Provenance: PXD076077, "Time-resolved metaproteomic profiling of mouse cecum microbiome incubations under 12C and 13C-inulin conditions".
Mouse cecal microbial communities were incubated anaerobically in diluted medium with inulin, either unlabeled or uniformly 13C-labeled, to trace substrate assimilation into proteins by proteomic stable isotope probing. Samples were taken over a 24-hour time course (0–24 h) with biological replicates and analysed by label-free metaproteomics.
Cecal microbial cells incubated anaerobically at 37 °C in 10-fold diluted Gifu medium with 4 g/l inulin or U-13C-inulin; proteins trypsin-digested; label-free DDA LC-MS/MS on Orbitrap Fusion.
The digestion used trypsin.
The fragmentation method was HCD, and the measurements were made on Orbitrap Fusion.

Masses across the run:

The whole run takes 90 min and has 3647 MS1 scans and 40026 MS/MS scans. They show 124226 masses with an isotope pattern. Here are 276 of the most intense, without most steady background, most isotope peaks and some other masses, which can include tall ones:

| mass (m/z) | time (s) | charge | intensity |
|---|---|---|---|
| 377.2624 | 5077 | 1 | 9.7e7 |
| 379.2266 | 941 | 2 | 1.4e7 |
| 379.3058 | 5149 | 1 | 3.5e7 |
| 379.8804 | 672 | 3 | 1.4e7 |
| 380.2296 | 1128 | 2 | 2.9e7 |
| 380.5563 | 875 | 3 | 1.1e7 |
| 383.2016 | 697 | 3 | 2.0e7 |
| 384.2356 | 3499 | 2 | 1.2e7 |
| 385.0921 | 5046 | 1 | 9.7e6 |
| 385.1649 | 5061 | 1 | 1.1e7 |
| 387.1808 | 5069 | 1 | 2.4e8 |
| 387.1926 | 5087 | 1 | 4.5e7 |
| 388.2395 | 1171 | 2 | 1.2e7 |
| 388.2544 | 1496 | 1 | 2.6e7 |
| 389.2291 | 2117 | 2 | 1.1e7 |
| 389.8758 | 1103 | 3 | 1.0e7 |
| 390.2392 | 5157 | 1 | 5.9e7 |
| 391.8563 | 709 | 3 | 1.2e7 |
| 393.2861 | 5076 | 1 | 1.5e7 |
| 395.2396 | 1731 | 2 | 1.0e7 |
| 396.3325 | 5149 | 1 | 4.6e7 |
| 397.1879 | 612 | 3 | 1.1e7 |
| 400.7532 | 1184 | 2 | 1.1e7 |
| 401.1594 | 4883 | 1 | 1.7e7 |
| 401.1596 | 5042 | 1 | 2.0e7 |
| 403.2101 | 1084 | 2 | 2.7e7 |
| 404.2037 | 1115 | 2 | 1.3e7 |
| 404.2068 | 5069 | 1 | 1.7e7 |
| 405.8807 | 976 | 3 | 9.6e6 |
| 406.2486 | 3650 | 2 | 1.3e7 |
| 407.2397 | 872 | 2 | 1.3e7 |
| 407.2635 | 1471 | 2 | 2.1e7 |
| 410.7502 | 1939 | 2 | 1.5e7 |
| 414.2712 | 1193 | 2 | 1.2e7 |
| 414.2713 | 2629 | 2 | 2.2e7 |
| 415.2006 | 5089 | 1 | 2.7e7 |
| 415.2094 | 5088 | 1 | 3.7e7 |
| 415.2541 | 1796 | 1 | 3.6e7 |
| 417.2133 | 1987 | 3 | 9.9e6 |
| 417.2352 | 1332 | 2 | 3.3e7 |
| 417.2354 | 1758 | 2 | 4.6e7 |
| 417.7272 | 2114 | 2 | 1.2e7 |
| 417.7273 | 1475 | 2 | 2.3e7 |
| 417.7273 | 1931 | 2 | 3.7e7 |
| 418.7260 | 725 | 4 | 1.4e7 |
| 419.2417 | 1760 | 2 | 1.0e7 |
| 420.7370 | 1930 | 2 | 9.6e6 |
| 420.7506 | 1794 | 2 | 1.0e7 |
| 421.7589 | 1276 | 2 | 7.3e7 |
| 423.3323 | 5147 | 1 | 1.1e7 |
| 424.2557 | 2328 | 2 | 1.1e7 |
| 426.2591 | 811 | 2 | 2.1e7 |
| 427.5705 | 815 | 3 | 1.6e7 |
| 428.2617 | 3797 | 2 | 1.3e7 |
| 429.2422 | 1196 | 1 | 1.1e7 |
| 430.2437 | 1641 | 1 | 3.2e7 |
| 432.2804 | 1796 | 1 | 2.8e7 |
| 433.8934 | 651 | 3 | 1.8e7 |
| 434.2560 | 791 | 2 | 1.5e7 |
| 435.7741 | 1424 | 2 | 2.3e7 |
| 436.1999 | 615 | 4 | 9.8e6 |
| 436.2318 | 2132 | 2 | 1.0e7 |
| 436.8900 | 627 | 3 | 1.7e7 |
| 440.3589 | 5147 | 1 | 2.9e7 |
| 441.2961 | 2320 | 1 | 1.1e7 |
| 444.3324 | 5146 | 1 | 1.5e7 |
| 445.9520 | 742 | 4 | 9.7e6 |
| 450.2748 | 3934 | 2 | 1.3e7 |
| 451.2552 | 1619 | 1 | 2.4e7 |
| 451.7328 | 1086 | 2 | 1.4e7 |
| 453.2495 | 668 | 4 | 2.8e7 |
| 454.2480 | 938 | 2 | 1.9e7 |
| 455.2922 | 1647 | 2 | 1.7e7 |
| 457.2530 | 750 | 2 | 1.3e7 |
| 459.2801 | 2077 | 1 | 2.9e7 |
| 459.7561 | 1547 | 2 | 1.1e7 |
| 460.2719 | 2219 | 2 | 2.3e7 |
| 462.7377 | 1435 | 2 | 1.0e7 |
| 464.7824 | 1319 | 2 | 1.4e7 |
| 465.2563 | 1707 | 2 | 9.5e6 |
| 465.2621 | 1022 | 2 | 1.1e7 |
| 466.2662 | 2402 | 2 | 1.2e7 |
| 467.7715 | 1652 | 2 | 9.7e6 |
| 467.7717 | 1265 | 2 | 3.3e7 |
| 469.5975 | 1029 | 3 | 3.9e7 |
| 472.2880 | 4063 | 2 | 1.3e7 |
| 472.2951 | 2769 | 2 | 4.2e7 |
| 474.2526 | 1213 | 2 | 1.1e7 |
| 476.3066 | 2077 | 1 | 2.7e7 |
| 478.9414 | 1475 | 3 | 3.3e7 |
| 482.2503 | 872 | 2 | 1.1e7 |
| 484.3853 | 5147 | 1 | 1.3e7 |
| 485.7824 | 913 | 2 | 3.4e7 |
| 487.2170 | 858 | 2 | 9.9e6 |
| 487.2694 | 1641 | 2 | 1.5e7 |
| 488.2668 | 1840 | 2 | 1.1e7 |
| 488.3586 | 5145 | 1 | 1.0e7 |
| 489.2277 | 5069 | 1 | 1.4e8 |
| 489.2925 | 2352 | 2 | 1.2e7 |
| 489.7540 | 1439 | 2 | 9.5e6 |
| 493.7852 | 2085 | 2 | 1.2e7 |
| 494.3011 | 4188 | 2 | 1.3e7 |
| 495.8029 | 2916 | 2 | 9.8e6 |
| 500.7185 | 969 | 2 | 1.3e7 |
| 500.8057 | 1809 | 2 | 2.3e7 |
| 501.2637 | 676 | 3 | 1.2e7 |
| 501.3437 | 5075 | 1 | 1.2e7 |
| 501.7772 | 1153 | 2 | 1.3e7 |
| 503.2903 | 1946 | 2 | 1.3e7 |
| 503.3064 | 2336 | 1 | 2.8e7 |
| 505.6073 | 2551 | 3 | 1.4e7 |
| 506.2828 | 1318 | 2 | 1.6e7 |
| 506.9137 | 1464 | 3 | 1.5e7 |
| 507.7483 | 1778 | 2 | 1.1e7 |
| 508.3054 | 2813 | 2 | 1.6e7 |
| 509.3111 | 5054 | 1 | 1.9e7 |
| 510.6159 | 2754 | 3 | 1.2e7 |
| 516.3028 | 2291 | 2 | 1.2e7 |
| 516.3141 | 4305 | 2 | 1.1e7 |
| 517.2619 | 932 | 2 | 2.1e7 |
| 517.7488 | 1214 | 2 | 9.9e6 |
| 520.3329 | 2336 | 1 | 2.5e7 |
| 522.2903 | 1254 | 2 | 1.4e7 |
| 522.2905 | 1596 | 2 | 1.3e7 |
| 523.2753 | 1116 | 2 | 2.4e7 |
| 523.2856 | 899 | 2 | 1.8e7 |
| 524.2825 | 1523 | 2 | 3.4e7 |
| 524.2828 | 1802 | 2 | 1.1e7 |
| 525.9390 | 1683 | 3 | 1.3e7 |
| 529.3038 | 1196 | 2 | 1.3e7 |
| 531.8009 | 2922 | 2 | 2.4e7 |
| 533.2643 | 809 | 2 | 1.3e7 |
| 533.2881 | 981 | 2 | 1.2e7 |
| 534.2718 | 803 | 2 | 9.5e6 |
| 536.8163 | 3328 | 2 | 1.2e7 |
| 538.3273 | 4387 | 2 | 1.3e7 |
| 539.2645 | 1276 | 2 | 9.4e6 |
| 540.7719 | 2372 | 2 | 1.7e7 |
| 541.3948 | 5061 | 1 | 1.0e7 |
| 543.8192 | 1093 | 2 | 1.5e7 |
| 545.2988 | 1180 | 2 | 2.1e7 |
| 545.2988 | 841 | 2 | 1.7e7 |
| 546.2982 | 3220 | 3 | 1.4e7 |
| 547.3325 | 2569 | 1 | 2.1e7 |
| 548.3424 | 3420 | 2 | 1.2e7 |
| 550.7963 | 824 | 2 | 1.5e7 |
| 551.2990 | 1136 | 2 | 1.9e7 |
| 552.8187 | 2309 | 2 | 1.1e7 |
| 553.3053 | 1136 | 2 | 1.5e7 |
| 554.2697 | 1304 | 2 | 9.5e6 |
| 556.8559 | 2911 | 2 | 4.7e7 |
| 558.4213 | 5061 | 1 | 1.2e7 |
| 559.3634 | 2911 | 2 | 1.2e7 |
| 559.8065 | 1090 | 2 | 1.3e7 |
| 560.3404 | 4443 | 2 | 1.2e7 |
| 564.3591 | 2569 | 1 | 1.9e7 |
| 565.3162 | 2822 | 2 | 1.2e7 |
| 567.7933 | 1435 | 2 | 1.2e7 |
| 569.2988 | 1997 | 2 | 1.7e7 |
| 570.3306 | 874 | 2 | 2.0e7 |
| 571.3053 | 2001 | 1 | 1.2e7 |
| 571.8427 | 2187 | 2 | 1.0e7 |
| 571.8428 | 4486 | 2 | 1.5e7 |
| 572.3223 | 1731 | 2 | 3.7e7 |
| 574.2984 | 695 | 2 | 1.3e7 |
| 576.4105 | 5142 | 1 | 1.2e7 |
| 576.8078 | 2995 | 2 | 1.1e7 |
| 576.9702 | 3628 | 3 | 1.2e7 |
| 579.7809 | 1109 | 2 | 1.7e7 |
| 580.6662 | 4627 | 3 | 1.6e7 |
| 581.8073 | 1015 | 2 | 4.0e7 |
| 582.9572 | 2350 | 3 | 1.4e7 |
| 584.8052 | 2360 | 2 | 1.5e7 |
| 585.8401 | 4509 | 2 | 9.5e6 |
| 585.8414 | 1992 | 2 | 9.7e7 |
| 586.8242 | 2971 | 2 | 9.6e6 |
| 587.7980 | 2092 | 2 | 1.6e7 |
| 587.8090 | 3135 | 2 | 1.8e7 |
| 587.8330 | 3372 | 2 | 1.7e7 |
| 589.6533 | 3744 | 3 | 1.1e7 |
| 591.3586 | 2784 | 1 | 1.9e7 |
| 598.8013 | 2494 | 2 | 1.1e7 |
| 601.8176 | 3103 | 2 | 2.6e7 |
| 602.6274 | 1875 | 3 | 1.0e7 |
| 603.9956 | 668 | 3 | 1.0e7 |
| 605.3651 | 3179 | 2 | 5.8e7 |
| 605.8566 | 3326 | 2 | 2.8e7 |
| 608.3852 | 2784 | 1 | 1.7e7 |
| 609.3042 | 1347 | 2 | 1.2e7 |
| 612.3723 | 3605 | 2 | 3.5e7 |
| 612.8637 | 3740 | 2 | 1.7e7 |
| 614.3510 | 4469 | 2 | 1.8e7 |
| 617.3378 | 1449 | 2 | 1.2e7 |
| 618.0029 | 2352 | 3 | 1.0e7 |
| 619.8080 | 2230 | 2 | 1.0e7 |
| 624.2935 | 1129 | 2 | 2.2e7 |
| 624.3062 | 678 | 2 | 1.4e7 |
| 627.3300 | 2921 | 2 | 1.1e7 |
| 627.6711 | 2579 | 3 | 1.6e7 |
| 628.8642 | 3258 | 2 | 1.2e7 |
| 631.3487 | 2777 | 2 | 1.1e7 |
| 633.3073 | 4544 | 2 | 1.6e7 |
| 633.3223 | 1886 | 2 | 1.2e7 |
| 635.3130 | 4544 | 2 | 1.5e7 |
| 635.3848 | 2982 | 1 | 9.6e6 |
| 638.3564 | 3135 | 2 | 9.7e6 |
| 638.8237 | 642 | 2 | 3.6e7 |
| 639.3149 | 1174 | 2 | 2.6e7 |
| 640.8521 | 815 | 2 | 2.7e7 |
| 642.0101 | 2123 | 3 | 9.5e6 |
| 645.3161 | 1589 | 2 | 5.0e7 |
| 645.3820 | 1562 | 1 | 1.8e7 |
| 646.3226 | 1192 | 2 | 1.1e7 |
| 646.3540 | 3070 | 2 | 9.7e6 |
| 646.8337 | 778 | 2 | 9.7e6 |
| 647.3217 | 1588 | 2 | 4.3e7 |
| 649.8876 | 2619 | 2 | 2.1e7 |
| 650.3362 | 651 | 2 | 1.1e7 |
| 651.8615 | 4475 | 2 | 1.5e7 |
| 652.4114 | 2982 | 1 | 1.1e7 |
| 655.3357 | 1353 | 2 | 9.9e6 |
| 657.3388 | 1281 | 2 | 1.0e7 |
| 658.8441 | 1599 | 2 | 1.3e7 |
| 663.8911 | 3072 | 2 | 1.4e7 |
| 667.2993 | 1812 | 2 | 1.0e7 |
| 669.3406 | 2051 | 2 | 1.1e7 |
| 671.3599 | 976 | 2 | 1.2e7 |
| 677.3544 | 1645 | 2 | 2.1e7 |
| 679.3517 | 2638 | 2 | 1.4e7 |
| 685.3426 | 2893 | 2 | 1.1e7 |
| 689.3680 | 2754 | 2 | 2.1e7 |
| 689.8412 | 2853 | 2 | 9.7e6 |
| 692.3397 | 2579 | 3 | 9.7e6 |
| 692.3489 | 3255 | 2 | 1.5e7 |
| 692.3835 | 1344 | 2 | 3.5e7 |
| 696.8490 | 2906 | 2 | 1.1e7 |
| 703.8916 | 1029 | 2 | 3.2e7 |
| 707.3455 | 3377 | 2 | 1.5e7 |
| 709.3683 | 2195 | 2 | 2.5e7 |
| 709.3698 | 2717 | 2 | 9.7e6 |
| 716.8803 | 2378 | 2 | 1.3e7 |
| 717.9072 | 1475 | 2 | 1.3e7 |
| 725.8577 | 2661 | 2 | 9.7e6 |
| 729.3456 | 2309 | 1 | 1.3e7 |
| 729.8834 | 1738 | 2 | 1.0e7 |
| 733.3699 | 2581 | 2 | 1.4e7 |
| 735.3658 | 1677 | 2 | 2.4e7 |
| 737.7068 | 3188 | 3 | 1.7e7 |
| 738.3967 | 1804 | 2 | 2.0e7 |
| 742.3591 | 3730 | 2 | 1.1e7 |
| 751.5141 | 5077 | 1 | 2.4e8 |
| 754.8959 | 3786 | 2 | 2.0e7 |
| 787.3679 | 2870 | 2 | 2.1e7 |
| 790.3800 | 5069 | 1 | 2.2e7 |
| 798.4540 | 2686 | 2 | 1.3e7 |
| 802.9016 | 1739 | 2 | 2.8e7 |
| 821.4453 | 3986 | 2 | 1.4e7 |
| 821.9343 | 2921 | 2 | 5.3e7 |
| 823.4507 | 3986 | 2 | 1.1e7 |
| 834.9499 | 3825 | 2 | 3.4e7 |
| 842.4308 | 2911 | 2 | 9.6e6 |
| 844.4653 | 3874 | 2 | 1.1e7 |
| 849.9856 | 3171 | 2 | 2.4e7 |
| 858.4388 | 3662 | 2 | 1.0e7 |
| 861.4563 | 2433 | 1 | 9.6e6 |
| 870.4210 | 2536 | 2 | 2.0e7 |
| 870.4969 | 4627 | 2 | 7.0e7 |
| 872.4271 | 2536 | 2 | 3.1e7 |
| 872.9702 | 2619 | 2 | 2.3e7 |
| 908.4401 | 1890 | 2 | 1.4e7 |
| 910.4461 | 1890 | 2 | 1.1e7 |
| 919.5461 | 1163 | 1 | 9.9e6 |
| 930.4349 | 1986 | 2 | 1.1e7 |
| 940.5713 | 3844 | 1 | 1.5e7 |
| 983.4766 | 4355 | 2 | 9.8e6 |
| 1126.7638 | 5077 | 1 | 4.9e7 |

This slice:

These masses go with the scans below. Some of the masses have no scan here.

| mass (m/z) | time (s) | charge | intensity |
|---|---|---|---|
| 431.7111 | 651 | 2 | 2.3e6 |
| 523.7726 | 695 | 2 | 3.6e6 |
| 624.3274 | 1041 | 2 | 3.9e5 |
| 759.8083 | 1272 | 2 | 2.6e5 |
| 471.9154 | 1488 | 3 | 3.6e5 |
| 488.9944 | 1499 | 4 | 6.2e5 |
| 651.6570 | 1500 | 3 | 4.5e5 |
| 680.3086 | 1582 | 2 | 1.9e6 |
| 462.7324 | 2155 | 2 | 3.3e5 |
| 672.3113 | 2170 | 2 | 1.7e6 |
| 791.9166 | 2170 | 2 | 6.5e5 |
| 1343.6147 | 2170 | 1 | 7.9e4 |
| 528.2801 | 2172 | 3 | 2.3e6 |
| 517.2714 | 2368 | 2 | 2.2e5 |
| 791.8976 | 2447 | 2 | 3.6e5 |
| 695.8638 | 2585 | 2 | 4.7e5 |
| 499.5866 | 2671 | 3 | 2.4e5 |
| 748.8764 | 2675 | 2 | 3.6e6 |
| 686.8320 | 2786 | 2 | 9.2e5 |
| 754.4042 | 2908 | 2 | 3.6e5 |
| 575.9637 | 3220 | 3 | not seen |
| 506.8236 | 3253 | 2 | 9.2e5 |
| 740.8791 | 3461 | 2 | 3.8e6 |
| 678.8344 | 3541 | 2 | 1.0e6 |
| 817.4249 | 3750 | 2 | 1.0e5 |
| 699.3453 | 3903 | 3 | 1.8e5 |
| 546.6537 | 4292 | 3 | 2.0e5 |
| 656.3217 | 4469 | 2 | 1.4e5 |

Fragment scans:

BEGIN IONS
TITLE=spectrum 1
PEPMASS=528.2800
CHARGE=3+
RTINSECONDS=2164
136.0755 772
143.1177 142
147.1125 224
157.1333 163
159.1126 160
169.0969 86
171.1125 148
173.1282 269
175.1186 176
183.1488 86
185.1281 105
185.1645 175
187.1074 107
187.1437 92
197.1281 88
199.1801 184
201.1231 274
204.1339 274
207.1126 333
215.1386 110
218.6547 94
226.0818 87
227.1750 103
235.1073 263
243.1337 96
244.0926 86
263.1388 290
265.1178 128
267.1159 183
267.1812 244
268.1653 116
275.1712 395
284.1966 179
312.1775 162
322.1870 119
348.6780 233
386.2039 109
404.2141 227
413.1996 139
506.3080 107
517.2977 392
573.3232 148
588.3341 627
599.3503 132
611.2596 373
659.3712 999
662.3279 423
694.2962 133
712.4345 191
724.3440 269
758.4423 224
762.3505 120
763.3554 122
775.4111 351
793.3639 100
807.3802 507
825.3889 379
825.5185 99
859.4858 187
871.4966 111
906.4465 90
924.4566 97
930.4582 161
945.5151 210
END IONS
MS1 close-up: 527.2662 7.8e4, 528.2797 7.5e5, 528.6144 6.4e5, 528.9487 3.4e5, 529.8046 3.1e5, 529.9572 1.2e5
First choice: IAHC[Carbamidomethyl]EITVAALEAGK
Estimated probability: 99%
Matched peaks:
internal VA-28	143.1177
y1	147.1125
a2	157.1333
internal VA	171.1125
internal TV-28	173.1282
b2	185.1281
y2-17	187.1074
internal IT-28	187.1437
internal IT-18	197.1281
internal TV	201.1231
y2	204.1339
internal IT	215.1386
internal EI	243.1337
y3	275.1712
b3	322.1870
y4-18	386.2039
y4	404.2141
b7(2+)	413.1996
y5	517.2977
y6	588.3341
b5	611.2596
y7	659.3712
b6	724.3440
y8	758.4423
b7-18	807.3802
b7	825.3889
y9	859.4858
b8-18	906.4465
b8	924.4566

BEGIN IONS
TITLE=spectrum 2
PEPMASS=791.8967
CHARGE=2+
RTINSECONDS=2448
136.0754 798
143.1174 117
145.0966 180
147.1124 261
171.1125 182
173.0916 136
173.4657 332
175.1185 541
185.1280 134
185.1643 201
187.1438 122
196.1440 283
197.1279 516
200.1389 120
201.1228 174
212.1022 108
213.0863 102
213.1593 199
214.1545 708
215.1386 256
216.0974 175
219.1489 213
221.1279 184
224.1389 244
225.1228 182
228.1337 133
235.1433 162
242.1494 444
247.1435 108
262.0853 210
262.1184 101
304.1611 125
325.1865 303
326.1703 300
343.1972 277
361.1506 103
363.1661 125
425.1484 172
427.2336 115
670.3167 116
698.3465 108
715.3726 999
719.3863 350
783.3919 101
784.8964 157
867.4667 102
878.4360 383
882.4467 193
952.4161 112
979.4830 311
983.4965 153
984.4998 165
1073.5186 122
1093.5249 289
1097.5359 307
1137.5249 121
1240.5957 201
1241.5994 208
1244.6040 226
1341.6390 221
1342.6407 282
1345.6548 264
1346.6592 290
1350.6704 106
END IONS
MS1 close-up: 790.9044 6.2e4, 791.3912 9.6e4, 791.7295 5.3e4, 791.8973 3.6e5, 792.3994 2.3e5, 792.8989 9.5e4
First choice: QLTFNTYPTNVER
Estimated probability: 99%
Matched peaks:
Y immonium	136.0754
y1	175.1185
internal LT-28	187.1438
internal LT-18	197.1279
a2	214.1545
internal LT	215.1386
internal NT	216.0974
b2-18	224.1389
b2-17	225.1228
b2	242.1494
internal FN	262.1184
y2	304.1611
b3-18	325.1865
b3-17	326.1703
b3	343.1972
internal TFN	363.1661
y6-17	698.3465
y6	715.3726
y7	878.4360
y8	979.4830
y9	1093.5249
y10	1240.5957
y10 13C	1241.5994
y11	1341.6390
y11 13C	1342.6407

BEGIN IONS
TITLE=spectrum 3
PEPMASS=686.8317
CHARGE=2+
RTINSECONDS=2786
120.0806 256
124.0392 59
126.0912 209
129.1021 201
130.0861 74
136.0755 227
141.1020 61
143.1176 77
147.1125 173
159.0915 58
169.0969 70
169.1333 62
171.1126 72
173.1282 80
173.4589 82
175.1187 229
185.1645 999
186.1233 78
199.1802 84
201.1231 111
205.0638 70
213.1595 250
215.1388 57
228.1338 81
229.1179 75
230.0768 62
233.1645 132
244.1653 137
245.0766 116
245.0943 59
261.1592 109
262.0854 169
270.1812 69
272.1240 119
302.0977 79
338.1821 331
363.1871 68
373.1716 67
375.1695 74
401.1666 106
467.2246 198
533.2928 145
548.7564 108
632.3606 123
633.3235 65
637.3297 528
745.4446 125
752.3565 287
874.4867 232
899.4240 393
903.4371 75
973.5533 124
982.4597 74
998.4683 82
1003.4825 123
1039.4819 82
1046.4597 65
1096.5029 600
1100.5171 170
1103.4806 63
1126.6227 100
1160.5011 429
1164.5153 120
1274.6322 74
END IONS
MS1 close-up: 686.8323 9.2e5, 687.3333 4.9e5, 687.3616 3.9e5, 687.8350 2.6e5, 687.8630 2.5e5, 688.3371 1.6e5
First choice: VLGGM[Oxidation]FDGIEYR
Estimated probability: 99%
Matched peaks:
F immonium	120.0806
Y immonium	136.0755
internal LG-28	143.1176
internal LG	171.1126
y1	175.1187
a2	185.1645
internal GM[Oxidation]	205.0638
b2	213.1595
internal LGG	228.1338
internal GGM[Oxidation]	262.0854
b3	270.1812
y2	338.1821
internal LGGM[Oxidation]	375.1695
y3	467.2246
y5	637.3297
y6	752.3565
y7	899.4240
y8-64	982.4597
y9-64	1039.4819
y8	1046.4597
y10-64	1096.5029
y9	1103.4806
y10	1160.5011

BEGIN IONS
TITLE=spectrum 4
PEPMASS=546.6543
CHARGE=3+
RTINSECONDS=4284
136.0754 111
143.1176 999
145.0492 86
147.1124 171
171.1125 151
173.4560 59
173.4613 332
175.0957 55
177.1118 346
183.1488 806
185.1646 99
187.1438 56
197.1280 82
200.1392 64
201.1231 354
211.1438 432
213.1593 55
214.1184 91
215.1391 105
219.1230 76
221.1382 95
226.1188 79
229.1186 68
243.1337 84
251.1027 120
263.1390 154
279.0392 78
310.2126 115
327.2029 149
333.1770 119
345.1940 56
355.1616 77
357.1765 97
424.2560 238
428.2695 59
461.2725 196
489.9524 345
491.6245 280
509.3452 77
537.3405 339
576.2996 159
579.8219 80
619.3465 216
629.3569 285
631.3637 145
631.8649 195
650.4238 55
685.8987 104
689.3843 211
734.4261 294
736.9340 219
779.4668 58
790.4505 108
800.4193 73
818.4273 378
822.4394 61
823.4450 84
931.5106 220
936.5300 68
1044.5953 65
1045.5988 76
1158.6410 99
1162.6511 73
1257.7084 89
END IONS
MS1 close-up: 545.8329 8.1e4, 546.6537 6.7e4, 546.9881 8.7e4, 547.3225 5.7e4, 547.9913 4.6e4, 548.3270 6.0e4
First choice: GLPIVNLLELDKGEK
Estimated probability: 99%
Matched peaks:
a2	143.1176
y1	147.1124
b2	171.1125
internal PIV	310.2126
internal IVN	327.2029
y3	333.1770
y6(2+)	345.1940
internal PIVN	424.2560
y4	461.2725
y13(3+)	489.9524
internal PIVNL	537.3405
y5	576.2996
y10(2+)	579.8219
y11(2+)	629.3569
internal PIVNLL	650.4238
y12(2+)	685.8987
y6	689.3843
y13(2+)	734.4261
y7-18	800.4193
y7	818.4273
y8	931.5106
y9	1044.5953
y9 13C	1045.5988
y10	1158.6410
y11	1257.7084

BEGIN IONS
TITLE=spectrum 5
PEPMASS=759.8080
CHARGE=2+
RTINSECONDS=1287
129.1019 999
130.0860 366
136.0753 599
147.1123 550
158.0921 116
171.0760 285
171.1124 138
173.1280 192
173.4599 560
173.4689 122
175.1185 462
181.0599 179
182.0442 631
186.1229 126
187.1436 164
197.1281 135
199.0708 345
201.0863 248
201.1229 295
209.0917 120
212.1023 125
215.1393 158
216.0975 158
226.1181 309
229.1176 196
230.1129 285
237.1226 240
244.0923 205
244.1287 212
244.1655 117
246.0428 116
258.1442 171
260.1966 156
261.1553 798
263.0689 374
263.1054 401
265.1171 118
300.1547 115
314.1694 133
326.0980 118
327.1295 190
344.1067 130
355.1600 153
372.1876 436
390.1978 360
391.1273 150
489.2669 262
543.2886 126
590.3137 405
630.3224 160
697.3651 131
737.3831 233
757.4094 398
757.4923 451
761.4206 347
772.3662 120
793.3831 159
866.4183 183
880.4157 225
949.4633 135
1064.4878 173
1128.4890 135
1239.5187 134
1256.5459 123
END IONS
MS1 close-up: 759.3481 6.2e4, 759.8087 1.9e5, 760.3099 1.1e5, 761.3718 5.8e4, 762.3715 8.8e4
First choice: DM[Oxidation]QDM[Oxidation]EFTVENK
Estimated probability: 99%
Matched peaks:
y1-18	129.1019
y1-17	130.0860
y1	147.1123
b2-64	199.0708
y2-17	244.1287
y2	261.1553
b2	263.0689
b3-64	327.1295
y3-18	372.1876
y3	390.1978
b3	391.1273
y4	489.2669
y5	590.3137
y6	737.3831
y7	866.4183
y8-64	949.4633
y9-64	1064.4878
y9	1128.4890
y10-17	1239.5187
y10	1256.5459

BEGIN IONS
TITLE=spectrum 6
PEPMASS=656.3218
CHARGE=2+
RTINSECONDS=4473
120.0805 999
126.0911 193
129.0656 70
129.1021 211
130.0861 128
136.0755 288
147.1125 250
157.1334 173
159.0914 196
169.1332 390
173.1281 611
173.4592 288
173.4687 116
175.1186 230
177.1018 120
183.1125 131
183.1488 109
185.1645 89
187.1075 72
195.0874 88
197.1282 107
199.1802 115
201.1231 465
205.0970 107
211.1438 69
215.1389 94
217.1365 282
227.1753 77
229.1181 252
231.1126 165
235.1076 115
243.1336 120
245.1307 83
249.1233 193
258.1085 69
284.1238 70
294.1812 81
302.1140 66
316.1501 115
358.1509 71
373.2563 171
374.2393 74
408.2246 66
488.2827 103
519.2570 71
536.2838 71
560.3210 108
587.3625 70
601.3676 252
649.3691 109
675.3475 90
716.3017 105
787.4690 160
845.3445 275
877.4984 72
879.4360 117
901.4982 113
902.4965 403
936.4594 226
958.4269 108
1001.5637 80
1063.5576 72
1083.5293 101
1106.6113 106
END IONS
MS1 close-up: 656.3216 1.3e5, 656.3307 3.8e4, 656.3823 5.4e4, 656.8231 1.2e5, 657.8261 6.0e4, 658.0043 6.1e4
First choice: LDFGGFDWNIK
Estimated probability: 99%
Matched peaks:
F immonium	120.0805
y1-18	129.1021
y1-17	130.0861
y1	147.1125
W immonium	159.0914
a2	201.1231
b2	229.1181
y3	374.2393
y4	560.3210
y5	675.3475
y7	879.4360
y8	936.4594
y9	1083.5293

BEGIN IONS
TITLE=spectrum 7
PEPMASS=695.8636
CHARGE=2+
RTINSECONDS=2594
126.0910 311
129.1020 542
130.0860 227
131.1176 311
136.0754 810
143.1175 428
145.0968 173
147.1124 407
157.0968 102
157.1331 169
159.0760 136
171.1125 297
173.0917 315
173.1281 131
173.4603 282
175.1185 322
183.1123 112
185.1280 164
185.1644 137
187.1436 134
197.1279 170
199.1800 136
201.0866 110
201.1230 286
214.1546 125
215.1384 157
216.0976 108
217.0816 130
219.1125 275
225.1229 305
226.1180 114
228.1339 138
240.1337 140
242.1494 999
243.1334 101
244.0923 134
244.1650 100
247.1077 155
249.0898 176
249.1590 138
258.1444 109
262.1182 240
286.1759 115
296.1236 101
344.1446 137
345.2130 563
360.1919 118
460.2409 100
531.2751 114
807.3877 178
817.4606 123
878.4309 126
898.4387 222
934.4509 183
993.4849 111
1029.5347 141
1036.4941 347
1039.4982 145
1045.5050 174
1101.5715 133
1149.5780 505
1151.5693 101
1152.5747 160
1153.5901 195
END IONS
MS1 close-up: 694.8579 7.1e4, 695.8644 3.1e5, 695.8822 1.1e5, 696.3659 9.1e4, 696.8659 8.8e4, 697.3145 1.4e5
First choice: IQLGTAFEADPTK
Estimated probability: 99%
Matched peaks:
y1-18	129.1020
y1-17	130.0860
y1	147.1124
a2	214.1546
b2-17	225.1229
b2	242.1494
y3	345.2130
y4	460.2409
y5	531.2751
y7	807.3877
y8	878.4309
y10	1036.4941
y11	1149.5780

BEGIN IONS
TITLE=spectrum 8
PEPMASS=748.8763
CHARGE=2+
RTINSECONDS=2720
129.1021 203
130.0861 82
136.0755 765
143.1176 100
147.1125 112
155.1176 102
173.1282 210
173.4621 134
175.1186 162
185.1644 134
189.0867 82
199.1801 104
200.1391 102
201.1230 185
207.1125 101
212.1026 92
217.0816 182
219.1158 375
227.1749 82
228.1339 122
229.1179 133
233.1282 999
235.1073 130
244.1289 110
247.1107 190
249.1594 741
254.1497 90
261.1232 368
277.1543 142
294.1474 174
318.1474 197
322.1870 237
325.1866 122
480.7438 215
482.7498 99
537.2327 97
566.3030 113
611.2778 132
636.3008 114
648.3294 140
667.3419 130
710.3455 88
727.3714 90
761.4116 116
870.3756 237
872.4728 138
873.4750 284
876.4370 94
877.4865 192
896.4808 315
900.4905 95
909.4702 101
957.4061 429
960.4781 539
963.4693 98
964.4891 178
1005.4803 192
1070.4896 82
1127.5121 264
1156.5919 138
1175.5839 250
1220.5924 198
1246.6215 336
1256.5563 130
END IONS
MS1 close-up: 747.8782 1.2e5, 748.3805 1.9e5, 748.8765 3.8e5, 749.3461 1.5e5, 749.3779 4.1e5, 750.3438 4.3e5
First choice: YIPYPNLVQDM[Oxidation]K
Estimated probability: 99%
Matched peaks:
y1-18	129.1021
y1-17	130.0861
Y immonium	136.0755
y1	147.1125
a2	249.1594
b2	277.1543
y2	294.1474
internal PNL	325.1866
y8(2+)	480.7438
y4	537.2327
y5	636.3008
y11(2+)	667.3419
y8-64	896.4808
y8	960.4781
y10-64	1156.5919
y10	1220.5924

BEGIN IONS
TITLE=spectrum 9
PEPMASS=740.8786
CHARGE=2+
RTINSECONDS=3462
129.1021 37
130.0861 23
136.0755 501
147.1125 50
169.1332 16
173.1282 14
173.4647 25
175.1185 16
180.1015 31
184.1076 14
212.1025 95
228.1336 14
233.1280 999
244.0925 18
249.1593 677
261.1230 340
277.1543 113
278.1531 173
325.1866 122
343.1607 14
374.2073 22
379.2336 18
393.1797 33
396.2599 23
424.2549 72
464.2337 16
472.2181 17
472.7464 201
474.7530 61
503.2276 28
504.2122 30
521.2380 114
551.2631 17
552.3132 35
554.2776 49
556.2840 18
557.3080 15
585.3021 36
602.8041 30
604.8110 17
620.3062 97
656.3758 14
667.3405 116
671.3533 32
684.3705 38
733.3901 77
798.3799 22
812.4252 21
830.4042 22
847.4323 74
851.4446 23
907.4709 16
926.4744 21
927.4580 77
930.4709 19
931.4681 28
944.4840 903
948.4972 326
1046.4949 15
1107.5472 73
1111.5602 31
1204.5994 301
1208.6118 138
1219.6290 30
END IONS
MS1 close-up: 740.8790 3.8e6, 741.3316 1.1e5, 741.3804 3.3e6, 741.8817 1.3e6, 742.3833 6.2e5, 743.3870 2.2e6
Against scan 8, the neutral mass is about 16.00 Da lighter. The peaks in common include that scan's b2 and y1. Moved by the same mass, divided by the ion's charge: scan 8's y2 to 278.1531, y4 to 521.2380, y5 to 620.3062, y8 to 944.4840, y8(2+) to 472.7464.
First choice: YIPYPNLVQDMK
Estimated probability: 99%
Matched peaks:
y1-18	129.1021
y1-17	130.0861
Y immonium	136.0755
y1	147.1125
internal PN-28	184.1076
internal PN	212.1025
internal NL	228.1336
internal QD	244.0925
a2	249.1593
y2-17	261.1230
b2	277.1543
y2	278.1531
internal PNL	325.1866
internal VQD	343.1607
b3	374.2073
y3	393.1797
internal PNLV	424.2549
y8-17(2+)	464.2337
internal PYPN	472.2181
y8(2+)	472.7464
y4-18	503.2276
y4-17	504.2122
y4	521.2380
internal PNLVQ	552.3132
y9(2+)	554.2776
internal PYPNL	585.3021
y10(2+)	602.8041
y5	620.3062
internal PNLVQD	667.3405
internal PYPNLV	684.3705
y6	733.3901
y7-17	830.4042
y7	847.4323
y8-18	926.4744
y8-17	927.4580
y8	944.4840
y9	1107.5472
y10	1204.5994

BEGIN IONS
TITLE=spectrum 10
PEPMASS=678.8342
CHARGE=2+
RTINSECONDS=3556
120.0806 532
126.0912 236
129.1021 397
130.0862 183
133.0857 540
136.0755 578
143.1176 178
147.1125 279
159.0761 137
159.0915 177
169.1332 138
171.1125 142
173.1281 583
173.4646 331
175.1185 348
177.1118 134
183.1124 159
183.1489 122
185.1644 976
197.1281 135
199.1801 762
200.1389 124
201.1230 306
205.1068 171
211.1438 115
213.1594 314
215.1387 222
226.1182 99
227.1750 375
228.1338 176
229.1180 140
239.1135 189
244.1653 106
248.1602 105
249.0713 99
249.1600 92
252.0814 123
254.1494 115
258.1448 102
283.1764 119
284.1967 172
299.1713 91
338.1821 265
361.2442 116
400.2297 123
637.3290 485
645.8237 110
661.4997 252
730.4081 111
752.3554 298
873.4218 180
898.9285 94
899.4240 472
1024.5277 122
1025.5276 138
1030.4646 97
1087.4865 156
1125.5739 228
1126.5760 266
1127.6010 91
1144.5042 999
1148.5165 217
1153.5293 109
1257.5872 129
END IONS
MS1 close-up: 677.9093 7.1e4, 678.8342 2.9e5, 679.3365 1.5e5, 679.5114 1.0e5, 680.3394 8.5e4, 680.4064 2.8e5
Relative to scan 3, this peptide measures about 15.99 Da lighter. The peaks in common include that scan's b2, y1, y2, y5, y6 and y7. Shifted by that mass: scan 3's y8 to 1030.4646, y9 to 1087.4865, y10 to 1144.5042.
First choice: VLGGMFDGIEYR
Estimated probability: 99%
Matched peaks:
F immonium	120.0806
Y immonium	136.0755
y1	175.1185
a2	185.1644
b2	213.1594
internal LGG	228.1338
y2	338.1821
y5	637.3290
y6	752.3554
y7	899.4240
y8	1030.4646
y9	1087.4865
y10	1144.5042
y11	1257.5872

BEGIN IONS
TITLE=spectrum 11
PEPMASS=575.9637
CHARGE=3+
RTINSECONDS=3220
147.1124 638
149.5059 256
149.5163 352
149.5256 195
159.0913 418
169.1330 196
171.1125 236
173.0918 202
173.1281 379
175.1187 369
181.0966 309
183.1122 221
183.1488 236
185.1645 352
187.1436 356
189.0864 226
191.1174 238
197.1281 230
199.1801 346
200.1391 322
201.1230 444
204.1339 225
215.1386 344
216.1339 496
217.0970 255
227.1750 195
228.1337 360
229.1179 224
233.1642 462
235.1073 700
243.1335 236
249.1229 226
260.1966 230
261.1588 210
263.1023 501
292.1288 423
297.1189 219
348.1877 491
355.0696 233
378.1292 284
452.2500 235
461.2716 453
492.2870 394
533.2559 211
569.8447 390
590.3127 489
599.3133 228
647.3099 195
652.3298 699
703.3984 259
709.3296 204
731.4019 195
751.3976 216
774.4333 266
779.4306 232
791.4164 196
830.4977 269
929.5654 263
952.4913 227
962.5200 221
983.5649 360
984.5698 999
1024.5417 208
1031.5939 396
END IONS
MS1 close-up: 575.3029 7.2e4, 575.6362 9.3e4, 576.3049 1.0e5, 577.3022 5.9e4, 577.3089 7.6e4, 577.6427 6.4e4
First choice: YQLNQLNTVAEGTFK
Estimated probability: 90%
Matched peaks:
y1	147.1124
b2	292.1288
y4	452.2500
b5	647.3099
y6	652.3298
y7	751.3976

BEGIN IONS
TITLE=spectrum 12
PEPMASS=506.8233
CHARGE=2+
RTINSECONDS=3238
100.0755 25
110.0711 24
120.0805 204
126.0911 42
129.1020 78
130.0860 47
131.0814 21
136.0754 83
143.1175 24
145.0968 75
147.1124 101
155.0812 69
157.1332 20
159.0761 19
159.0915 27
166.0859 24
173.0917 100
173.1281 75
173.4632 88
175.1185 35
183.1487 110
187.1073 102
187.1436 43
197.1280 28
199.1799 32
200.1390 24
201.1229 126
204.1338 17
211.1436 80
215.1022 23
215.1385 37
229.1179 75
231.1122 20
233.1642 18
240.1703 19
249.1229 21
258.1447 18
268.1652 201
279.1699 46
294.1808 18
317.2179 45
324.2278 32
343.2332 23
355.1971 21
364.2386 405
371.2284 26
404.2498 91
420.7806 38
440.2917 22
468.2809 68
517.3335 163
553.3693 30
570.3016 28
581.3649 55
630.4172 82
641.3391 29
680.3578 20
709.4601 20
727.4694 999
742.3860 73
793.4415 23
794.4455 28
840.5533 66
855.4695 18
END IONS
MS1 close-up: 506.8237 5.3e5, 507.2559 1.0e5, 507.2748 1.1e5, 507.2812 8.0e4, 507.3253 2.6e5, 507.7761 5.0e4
First choice: ATIPILSGIK
Estimated probability: 99%
Matched peaks:
y1-18	129.1020
y1-17	130.0860
a2	145.0968
y1	147.1124
b2-18	155.0812
b2	173.0917
internal LS-28	173.1281
internal IP-28	183.1487
internal TI-28	187.1436
internal TI-18	197.1280
internal LS	201.1229
internal IP	211.1436
internal TI	215.1385
internal LSG	258.1447
b3-18	268.1652
y3	317.2179
internal IPI	324.2278
y7(2+)	364.2386
internal ILSG	371.2284
y4	404.2498
y8(2+)	420.7806
internal PILSG	468.2809
y5	517.3335
internal PILSGI	581.3649
y6	630.4172
y7-18	709.4601
y7	727.4694
y8	840.5533

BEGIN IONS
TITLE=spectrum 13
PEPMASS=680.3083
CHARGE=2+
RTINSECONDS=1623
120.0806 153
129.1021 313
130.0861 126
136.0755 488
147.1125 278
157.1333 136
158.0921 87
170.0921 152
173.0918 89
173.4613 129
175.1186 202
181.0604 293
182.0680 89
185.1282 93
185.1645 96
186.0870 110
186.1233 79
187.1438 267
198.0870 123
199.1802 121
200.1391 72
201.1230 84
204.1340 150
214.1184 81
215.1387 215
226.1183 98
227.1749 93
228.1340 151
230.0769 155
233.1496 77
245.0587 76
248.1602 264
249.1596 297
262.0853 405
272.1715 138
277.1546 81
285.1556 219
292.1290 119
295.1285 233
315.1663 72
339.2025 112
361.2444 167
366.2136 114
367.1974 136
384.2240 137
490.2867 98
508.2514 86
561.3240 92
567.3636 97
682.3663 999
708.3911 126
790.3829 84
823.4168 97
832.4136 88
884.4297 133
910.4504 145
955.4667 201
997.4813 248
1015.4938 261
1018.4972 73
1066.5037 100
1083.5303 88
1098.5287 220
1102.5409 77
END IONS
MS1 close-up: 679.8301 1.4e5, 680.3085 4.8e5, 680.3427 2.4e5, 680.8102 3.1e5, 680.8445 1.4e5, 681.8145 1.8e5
First choice: NM[Oxidation]TSSDFAEITK
Estimated probability: 99%
Matched peaks:
F immonium	120.0806
y1-18	129.1021
y1-17	130.0861
y1	147.1125
b2-64	198.0870
b2-17	245.0587
y2	248.1602
b2	262.0853
y3	361.2444
y4	490.2867
y5	561.3240
y6	708.3911
y7	823.4168
y8	910.4504
y9	997.4813
y10	1098.5287

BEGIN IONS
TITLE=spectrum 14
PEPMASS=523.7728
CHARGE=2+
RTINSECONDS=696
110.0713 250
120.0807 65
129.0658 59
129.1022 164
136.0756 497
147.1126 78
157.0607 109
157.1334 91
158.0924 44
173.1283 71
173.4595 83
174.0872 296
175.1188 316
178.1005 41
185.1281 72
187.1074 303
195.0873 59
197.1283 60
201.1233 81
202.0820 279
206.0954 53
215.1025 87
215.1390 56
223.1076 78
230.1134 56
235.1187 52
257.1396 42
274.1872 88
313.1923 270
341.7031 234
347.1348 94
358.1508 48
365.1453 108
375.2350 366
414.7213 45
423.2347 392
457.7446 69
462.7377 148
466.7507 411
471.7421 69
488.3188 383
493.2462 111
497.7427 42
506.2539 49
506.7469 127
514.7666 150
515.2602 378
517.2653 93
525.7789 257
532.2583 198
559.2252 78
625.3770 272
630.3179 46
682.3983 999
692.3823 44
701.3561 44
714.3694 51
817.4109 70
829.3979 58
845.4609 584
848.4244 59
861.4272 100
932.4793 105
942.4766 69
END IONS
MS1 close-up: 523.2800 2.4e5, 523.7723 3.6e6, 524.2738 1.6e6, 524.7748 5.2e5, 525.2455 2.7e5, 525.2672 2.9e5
First choice: NSYGHITVR
Estimated probability: 99%
Matched peaks:
H immonium	110.0713
Y immonium	136.0756
y1-17	158.0924
internal TV-28	173.1283
a2	174.0872
y1	175.1188
internal GH	195.0873
internal IT-18	197.1283
internal TV	201.1233
b2	202.0820
internal IT	215.1390
y2	274.1872
y5(2+)	313.1923
y6(2+)	341.7031
b3-18	347.1348
internal YGH	358.1508
b3	365.1453
y3	375.2350
y7-17(2+)	414.7213
y7(2+)	423.2347
y8-18(2+)	457.7446
y8(2+)	466.7507
y4	488.3188
precursor-18(2+)	514.7666
precursor-17(2+)	515.2602
b5	559.2252
y5	625.3770
y6	682.3983
y7	845.4609

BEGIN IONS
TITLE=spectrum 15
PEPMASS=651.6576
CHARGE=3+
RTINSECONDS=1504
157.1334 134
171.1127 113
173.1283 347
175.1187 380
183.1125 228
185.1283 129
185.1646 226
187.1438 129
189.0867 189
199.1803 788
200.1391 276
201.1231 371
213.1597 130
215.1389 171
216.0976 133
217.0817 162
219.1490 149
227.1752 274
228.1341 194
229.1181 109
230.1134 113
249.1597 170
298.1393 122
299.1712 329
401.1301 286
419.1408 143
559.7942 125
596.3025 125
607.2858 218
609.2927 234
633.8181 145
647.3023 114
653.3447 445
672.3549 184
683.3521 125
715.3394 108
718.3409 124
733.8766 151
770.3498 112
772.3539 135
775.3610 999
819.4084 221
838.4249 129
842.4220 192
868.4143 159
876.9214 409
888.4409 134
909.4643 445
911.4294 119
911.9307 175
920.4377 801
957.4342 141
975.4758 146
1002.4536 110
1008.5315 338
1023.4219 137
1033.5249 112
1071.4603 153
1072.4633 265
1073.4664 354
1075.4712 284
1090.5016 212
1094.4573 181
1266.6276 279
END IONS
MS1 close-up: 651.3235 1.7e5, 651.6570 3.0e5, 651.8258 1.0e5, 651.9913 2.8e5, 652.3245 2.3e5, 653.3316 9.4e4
First choice: ISDGNTVSDFDKEEIKR
Estimated probability: 90%
Matched peaks:
a2	173.1283
y1	175.1187
b2-18	183.1125
y3-17(2+)	200.1391
b2	201.1231
b3-18	298.1393
y10(2+)	633.8181
y11(2+)	683.3521
y12(2+)	733.8766
y14(2+)	819.4084
y15-17(2+)	868.4143
y15(2+)	876.9214
y16-18(2+)	911.4294
y16-17(2+)	911.9307
y16(2+)	920.4377
y10	1266.6276

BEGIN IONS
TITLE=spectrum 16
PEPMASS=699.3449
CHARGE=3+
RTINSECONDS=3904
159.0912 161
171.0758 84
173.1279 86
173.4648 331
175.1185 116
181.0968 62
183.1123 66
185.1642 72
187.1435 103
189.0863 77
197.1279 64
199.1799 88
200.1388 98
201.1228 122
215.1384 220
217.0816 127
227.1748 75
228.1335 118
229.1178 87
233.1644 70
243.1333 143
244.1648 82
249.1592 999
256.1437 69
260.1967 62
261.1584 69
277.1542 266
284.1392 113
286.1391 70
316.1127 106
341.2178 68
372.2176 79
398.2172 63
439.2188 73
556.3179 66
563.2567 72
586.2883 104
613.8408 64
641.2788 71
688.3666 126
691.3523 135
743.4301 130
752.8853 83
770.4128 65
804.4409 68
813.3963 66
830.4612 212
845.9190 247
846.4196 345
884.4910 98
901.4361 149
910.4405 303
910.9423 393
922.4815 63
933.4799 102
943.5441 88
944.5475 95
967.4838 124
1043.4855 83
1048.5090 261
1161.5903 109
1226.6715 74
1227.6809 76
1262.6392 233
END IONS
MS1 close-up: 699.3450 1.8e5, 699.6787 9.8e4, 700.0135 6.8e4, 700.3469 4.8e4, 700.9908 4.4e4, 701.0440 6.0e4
First choice: YLEGEELTIDEIKDC[Carbamidomethyl]IR
Estimated probability: 99%
Matched peaks:
y1	175.1185
a2	249.1592
b2	277.1542
internal EGE	316.1127
y4	563.2567
y11(2+)	688.3666
y5	691.3523
y12(2+)	752.8853
y6	804.4409
y14(2+)	845.9190
y14(2+) 13C	846.4196
y15-18(2+)	901.4361
y15(2+)	910.4405
y15(2+) 13C	910.9423
y7	933.4799
b9	1048.5090
y9	1161.5903
y10	1262.6392

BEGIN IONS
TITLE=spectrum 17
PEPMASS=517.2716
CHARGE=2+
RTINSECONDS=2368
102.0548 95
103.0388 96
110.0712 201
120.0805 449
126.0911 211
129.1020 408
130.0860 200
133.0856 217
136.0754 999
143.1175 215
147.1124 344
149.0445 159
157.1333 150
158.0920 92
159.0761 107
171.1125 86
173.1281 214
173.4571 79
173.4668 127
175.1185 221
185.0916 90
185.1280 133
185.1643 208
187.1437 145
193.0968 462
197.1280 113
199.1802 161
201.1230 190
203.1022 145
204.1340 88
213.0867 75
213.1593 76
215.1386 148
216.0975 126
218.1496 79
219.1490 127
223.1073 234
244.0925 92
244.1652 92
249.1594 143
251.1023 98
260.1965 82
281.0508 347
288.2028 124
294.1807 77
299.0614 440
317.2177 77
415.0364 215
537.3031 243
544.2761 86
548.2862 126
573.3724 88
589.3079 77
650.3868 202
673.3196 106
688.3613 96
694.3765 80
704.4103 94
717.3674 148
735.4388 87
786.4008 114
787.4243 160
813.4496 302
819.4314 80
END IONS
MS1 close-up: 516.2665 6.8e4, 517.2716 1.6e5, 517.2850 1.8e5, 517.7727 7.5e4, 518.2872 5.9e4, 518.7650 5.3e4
First choice: GYYLGYGIK
Estimated probability: 99%
Matched peaks:
y1-18	129.1020
y1-17	130.0860
Y immonium	136.0754
y1	147.1124
a2	193.0968
y2	260.1965
y3	317.2177
y5	537.3031
y6	650.3868
y7	813.4496

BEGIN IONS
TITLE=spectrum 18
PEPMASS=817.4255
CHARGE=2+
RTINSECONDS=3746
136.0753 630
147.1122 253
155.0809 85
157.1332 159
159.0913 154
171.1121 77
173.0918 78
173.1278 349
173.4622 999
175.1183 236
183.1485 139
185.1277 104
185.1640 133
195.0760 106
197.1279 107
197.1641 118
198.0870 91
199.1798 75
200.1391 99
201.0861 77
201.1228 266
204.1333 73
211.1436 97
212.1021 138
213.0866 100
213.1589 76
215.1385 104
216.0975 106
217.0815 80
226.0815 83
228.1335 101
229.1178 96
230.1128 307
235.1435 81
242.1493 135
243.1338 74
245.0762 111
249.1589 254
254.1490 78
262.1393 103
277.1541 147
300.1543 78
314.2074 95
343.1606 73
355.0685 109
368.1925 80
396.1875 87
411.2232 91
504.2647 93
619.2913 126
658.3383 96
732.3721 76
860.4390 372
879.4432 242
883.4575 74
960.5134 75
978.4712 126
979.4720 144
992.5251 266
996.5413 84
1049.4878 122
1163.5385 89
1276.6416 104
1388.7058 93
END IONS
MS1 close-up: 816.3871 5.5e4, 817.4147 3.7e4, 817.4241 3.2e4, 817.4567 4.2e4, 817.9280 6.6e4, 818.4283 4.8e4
First choice: TQQNGIIFIDEIDK
Estimated probability: 99%
Matched peaks:
y1	147.1122
b2-18	212.1021
b2-17	213.0866
b2	230.1128
y2	262.1393
y4	504.2647
y5	619.2913
y6	732.3721
y7	879.4432
y8	992.5251

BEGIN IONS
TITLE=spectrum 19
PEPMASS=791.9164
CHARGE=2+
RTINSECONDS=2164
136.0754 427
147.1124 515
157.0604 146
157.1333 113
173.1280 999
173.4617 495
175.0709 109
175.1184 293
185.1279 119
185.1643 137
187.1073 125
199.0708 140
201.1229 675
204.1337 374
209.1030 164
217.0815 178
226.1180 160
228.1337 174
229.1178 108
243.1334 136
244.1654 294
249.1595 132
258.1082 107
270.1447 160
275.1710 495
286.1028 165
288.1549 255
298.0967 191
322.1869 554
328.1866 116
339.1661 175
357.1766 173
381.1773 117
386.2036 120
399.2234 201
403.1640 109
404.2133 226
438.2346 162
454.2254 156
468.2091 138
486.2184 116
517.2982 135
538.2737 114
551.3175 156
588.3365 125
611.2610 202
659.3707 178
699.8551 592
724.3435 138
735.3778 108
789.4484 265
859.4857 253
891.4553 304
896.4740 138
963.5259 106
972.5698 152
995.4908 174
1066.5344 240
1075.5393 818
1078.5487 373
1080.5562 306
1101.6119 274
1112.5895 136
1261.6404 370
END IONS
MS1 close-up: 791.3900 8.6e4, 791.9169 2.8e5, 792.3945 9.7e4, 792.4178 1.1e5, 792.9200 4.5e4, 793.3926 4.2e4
The same neutral mass as scan 1, at another charge and at about the same time. The peaks in common include scan 1's y1, y2, y3, y4, y5, y6, y7 and y9.
First choice: IAHC[Carbamidomethyl]EITVAALEAGK
Estimated probability: 99%
Matched peaks:
y1	147.1124
a2	157.1333
b2	185.1279
y2-17	187.1073
y2	204.1337
internal EAG	258.1082
y3	275.1710
b3	322.1869
y4-18	386.2036
internal C[Carbamidomethyl]EI	403.1640
y4	404.2133
y5	517.2982
y6	588.3365
b5	611.2610
y7	659.3707
y13(2+)	699.8551
b6	724.3435
y14(2+)	735.3778
y9	859.4857
y10	972.5698
b9	995.4908
b10	1066.5344
y11	1101.6119
y12	1261.6404

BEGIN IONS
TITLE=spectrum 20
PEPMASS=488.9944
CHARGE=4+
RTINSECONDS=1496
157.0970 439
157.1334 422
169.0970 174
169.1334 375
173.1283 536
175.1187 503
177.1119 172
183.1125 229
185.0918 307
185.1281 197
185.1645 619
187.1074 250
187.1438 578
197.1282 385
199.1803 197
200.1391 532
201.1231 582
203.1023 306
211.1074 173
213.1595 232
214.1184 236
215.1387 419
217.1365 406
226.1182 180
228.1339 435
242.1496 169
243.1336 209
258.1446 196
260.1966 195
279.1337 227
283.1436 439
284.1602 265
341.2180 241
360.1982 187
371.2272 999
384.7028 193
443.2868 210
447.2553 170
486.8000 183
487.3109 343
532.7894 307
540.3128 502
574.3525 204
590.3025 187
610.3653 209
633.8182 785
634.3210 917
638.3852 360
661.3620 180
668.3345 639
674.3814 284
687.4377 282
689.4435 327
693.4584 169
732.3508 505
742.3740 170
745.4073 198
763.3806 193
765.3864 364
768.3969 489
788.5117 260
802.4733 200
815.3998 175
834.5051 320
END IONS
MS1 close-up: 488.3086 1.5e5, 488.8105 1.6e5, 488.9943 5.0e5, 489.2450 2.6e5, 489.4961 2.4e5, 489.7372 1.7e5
Same neutral mass as scan 15, at another charge and at about the same time. Shared peaks include scan 15's b2, y1 and y10(2+).
First choice: ISDGNTVSDFDKEEIKR
Estimated probability: 90%
Matched peaks:
a2	173.1283
y1	175.1187
b2-18	183.1125
y3-17(2+)	200.1391
b2	201.1231
y8(2+)	532.7894
y9(2+)	590.3025
y10(2+)	633.8182
y10(2+) 13C	634.3210
y5	674.3814
y6	802.4733

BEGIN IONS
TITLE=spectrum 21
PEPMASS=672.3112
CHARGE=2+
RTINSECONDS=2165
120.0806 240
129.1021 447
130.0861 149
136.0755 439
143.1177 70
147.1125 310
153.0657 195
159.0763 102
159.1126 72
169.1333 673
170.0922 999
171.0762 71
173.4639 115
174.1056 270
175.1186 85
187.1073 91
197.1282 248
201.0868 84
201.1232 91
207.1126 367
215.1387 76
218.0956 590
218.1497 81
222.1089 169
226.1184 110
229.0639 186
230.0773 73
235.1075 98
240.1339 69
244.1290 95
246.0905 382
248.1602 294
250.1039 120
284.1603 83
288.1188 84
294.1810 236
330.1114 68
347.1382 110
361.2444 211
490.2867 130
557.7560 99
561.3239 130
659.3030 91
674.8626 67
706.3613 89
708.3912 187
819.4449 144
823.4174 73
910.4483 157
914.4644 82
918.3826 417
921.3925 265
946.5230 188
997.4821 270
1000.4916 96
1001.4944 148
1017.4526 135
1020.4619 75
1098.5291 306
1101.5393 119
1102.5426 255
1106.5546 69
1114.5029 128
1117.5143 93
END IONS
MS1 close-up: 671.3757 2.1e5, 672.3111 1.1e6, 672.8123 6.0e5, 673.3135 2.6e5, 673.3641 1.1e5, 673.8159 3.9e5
Compared with scan 13, the neutral mass is about 15.99 Da lighter. Recurring here: scan 13's y3, y4, y5, y6, y7, y8, y9 and y10. Moved by the same mass: that scan's b2 to 246.0905.
First choice: NMTSSDFAEITK
Estimated probability: 99%
Matched peaks:
F immonium	120.0806
y1-18	129.1021
y1-17	130.0861
y1	147.1125
a2	218.0956
b2-17	229.0639
b2	246.0905
y2	248.1602
b3-17	330.1114
b3	347.1382
y3	361.2444
y4	490.2867
y5	561.3239
y6	708.3912
y7	823.4174
y8	910.4483
y9	997.4821
y10	1098.5291

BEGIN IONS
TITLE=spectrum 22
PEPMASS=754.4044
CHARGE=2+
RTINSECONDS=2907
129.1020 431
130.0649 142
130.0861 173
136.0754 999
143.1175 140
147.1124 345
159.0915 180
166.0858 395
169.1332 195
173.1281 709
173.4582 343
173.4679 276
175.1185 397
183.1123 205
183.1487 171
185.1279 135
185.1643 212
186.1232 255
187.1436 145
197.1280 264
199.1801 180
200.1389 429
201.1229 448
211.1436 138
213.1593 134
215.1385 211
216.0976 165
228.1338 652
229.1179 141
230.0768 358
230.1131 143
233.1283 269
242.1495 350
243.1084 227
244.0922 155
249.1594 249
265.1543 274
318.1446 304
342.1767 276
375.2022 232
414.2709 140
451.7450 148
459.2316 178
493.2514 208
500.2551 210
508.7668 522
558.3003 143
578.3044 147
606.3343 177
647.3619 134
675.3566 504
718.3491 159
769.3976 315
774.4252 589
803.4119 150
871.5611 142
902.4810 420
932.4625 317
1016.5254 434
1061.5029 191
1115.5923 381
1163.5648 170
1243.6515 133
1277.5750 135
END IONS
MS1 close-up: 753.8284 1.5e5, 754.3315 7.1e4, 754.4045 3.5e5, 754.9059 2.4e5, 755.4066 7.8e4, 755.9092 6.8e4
First choice: VPHGGGGIVQNVQVF
Estimated probability: 99%
Matched peaks:
y1	166.0858
a2	169.1332
b2	197.1280
internal GGI	228.1338
y2	265.1543
internal VQN	342.1767
y3-18	375.2022
b10(2+)	451.7450
b11-17(2+)	500.2551
b11(2+)	508.7668
b12(2+)	558.3003
a8	647.3619
b8	675.3566
b9	774.4252
b10	902.4810
b11	1016.5254
b12	1115.5923
b13	1243.6515

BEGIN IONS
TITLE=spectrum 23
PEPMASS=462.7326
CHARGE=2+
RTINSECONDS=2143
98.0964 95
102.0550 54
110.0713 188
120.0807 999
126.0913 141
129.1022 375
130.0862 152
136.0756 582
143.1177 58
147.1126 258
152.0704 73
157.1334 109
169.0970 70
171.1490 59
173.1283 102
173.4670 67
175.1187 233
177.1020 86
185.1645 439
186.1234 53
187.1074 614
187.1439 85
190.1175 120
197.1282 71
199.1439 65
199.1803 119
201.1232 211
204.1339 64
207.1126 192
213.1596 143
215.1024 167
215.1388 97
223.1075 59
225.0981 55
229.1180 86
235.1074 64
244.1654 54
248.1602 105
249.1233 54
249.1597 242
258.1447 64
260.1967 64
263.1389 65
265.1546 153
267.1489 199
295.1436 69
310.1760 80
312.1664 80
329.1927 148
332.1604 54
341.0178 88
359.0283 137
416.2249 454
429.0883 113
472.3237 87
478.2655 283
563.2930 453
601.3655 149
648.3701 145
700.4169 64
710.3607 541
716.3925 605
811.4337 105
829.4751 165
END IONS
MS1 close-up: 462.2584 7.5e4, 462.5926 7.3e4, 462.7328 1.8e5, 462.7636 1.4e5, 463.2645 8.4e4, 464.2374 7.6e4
First choice: DVFFSPGR
Estimated probability: 98%
Matched peaks:
F immonium	120.0807
y1	175.1187
a2	187.1074
b2	215.1024
y3-17	312.1664
y3	329.1927
internal FSP	332.1604
y4	416.2249
y5	563.2930
y6	710.3607

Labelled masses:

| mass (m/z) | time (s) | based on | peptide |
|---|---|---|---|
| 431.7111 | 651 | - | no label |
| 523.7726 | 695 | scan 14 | NSYGHITVR |
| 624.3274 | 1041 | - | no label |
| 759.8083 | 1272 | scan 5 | DM[Oxidation]QDM[Oxidation]EFTVENK |
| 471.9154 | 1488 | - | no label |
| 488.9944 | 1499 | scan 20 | ISDGNTVSDFDKEEIKR |
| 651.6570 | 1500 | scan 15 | ISDGNTVSDFDKEEIKR |
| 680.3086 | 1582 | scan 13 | NM[Oxidation]TSSDFAEITK |
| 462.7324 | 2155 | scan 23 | DVFFSPGR |
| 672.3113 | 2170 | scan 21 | NMTSSDFAEITK |
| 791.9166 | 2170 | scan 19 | IAHC[Carbamidomethyl]EITVAALEAGK |
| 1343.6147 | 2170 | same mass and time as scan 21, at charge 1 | NMTSSDFAEITK |
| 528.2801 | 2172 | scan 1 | IAHC[Carbamidomethyl]EITVAALEAGK |
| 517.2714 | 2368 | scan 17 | GYYLGYGIK |
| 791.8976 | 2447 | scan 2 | QLTFNTYPTNVER |
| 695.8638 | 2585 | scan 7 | IQLGTAFEADPTK |
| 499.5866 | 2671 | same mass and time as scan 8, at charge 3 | YIPYPNLVQDM[Oxidation]K |
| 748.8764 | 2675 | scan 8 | YIPYPNLVQDM[Oxidation]K |
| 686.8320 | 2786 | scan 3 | VLGGM[Oxidation]FDGIEYR |
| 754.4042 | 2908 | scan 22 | VPHGGGGIVQNVQVF |
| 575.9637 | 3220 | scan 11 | YQLNQLNTVAEGTFK |
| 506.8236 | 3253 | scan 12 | ATIPILSGIK |
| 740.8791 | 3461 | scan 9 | YIPYPNLVQDMK |
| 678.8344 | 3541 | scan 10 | VLGGMFDGIEYR |
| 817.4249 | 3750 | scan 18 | TQQNGIIFIDEIDK |
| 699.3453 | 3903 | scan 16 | YLEGEELTIDEIKDC[Carbamidomethyl]IR |
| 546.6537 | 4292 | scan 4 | GLPIVNLLELDKGEK |
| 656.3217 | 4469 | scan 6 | LDFGGFDWNIK |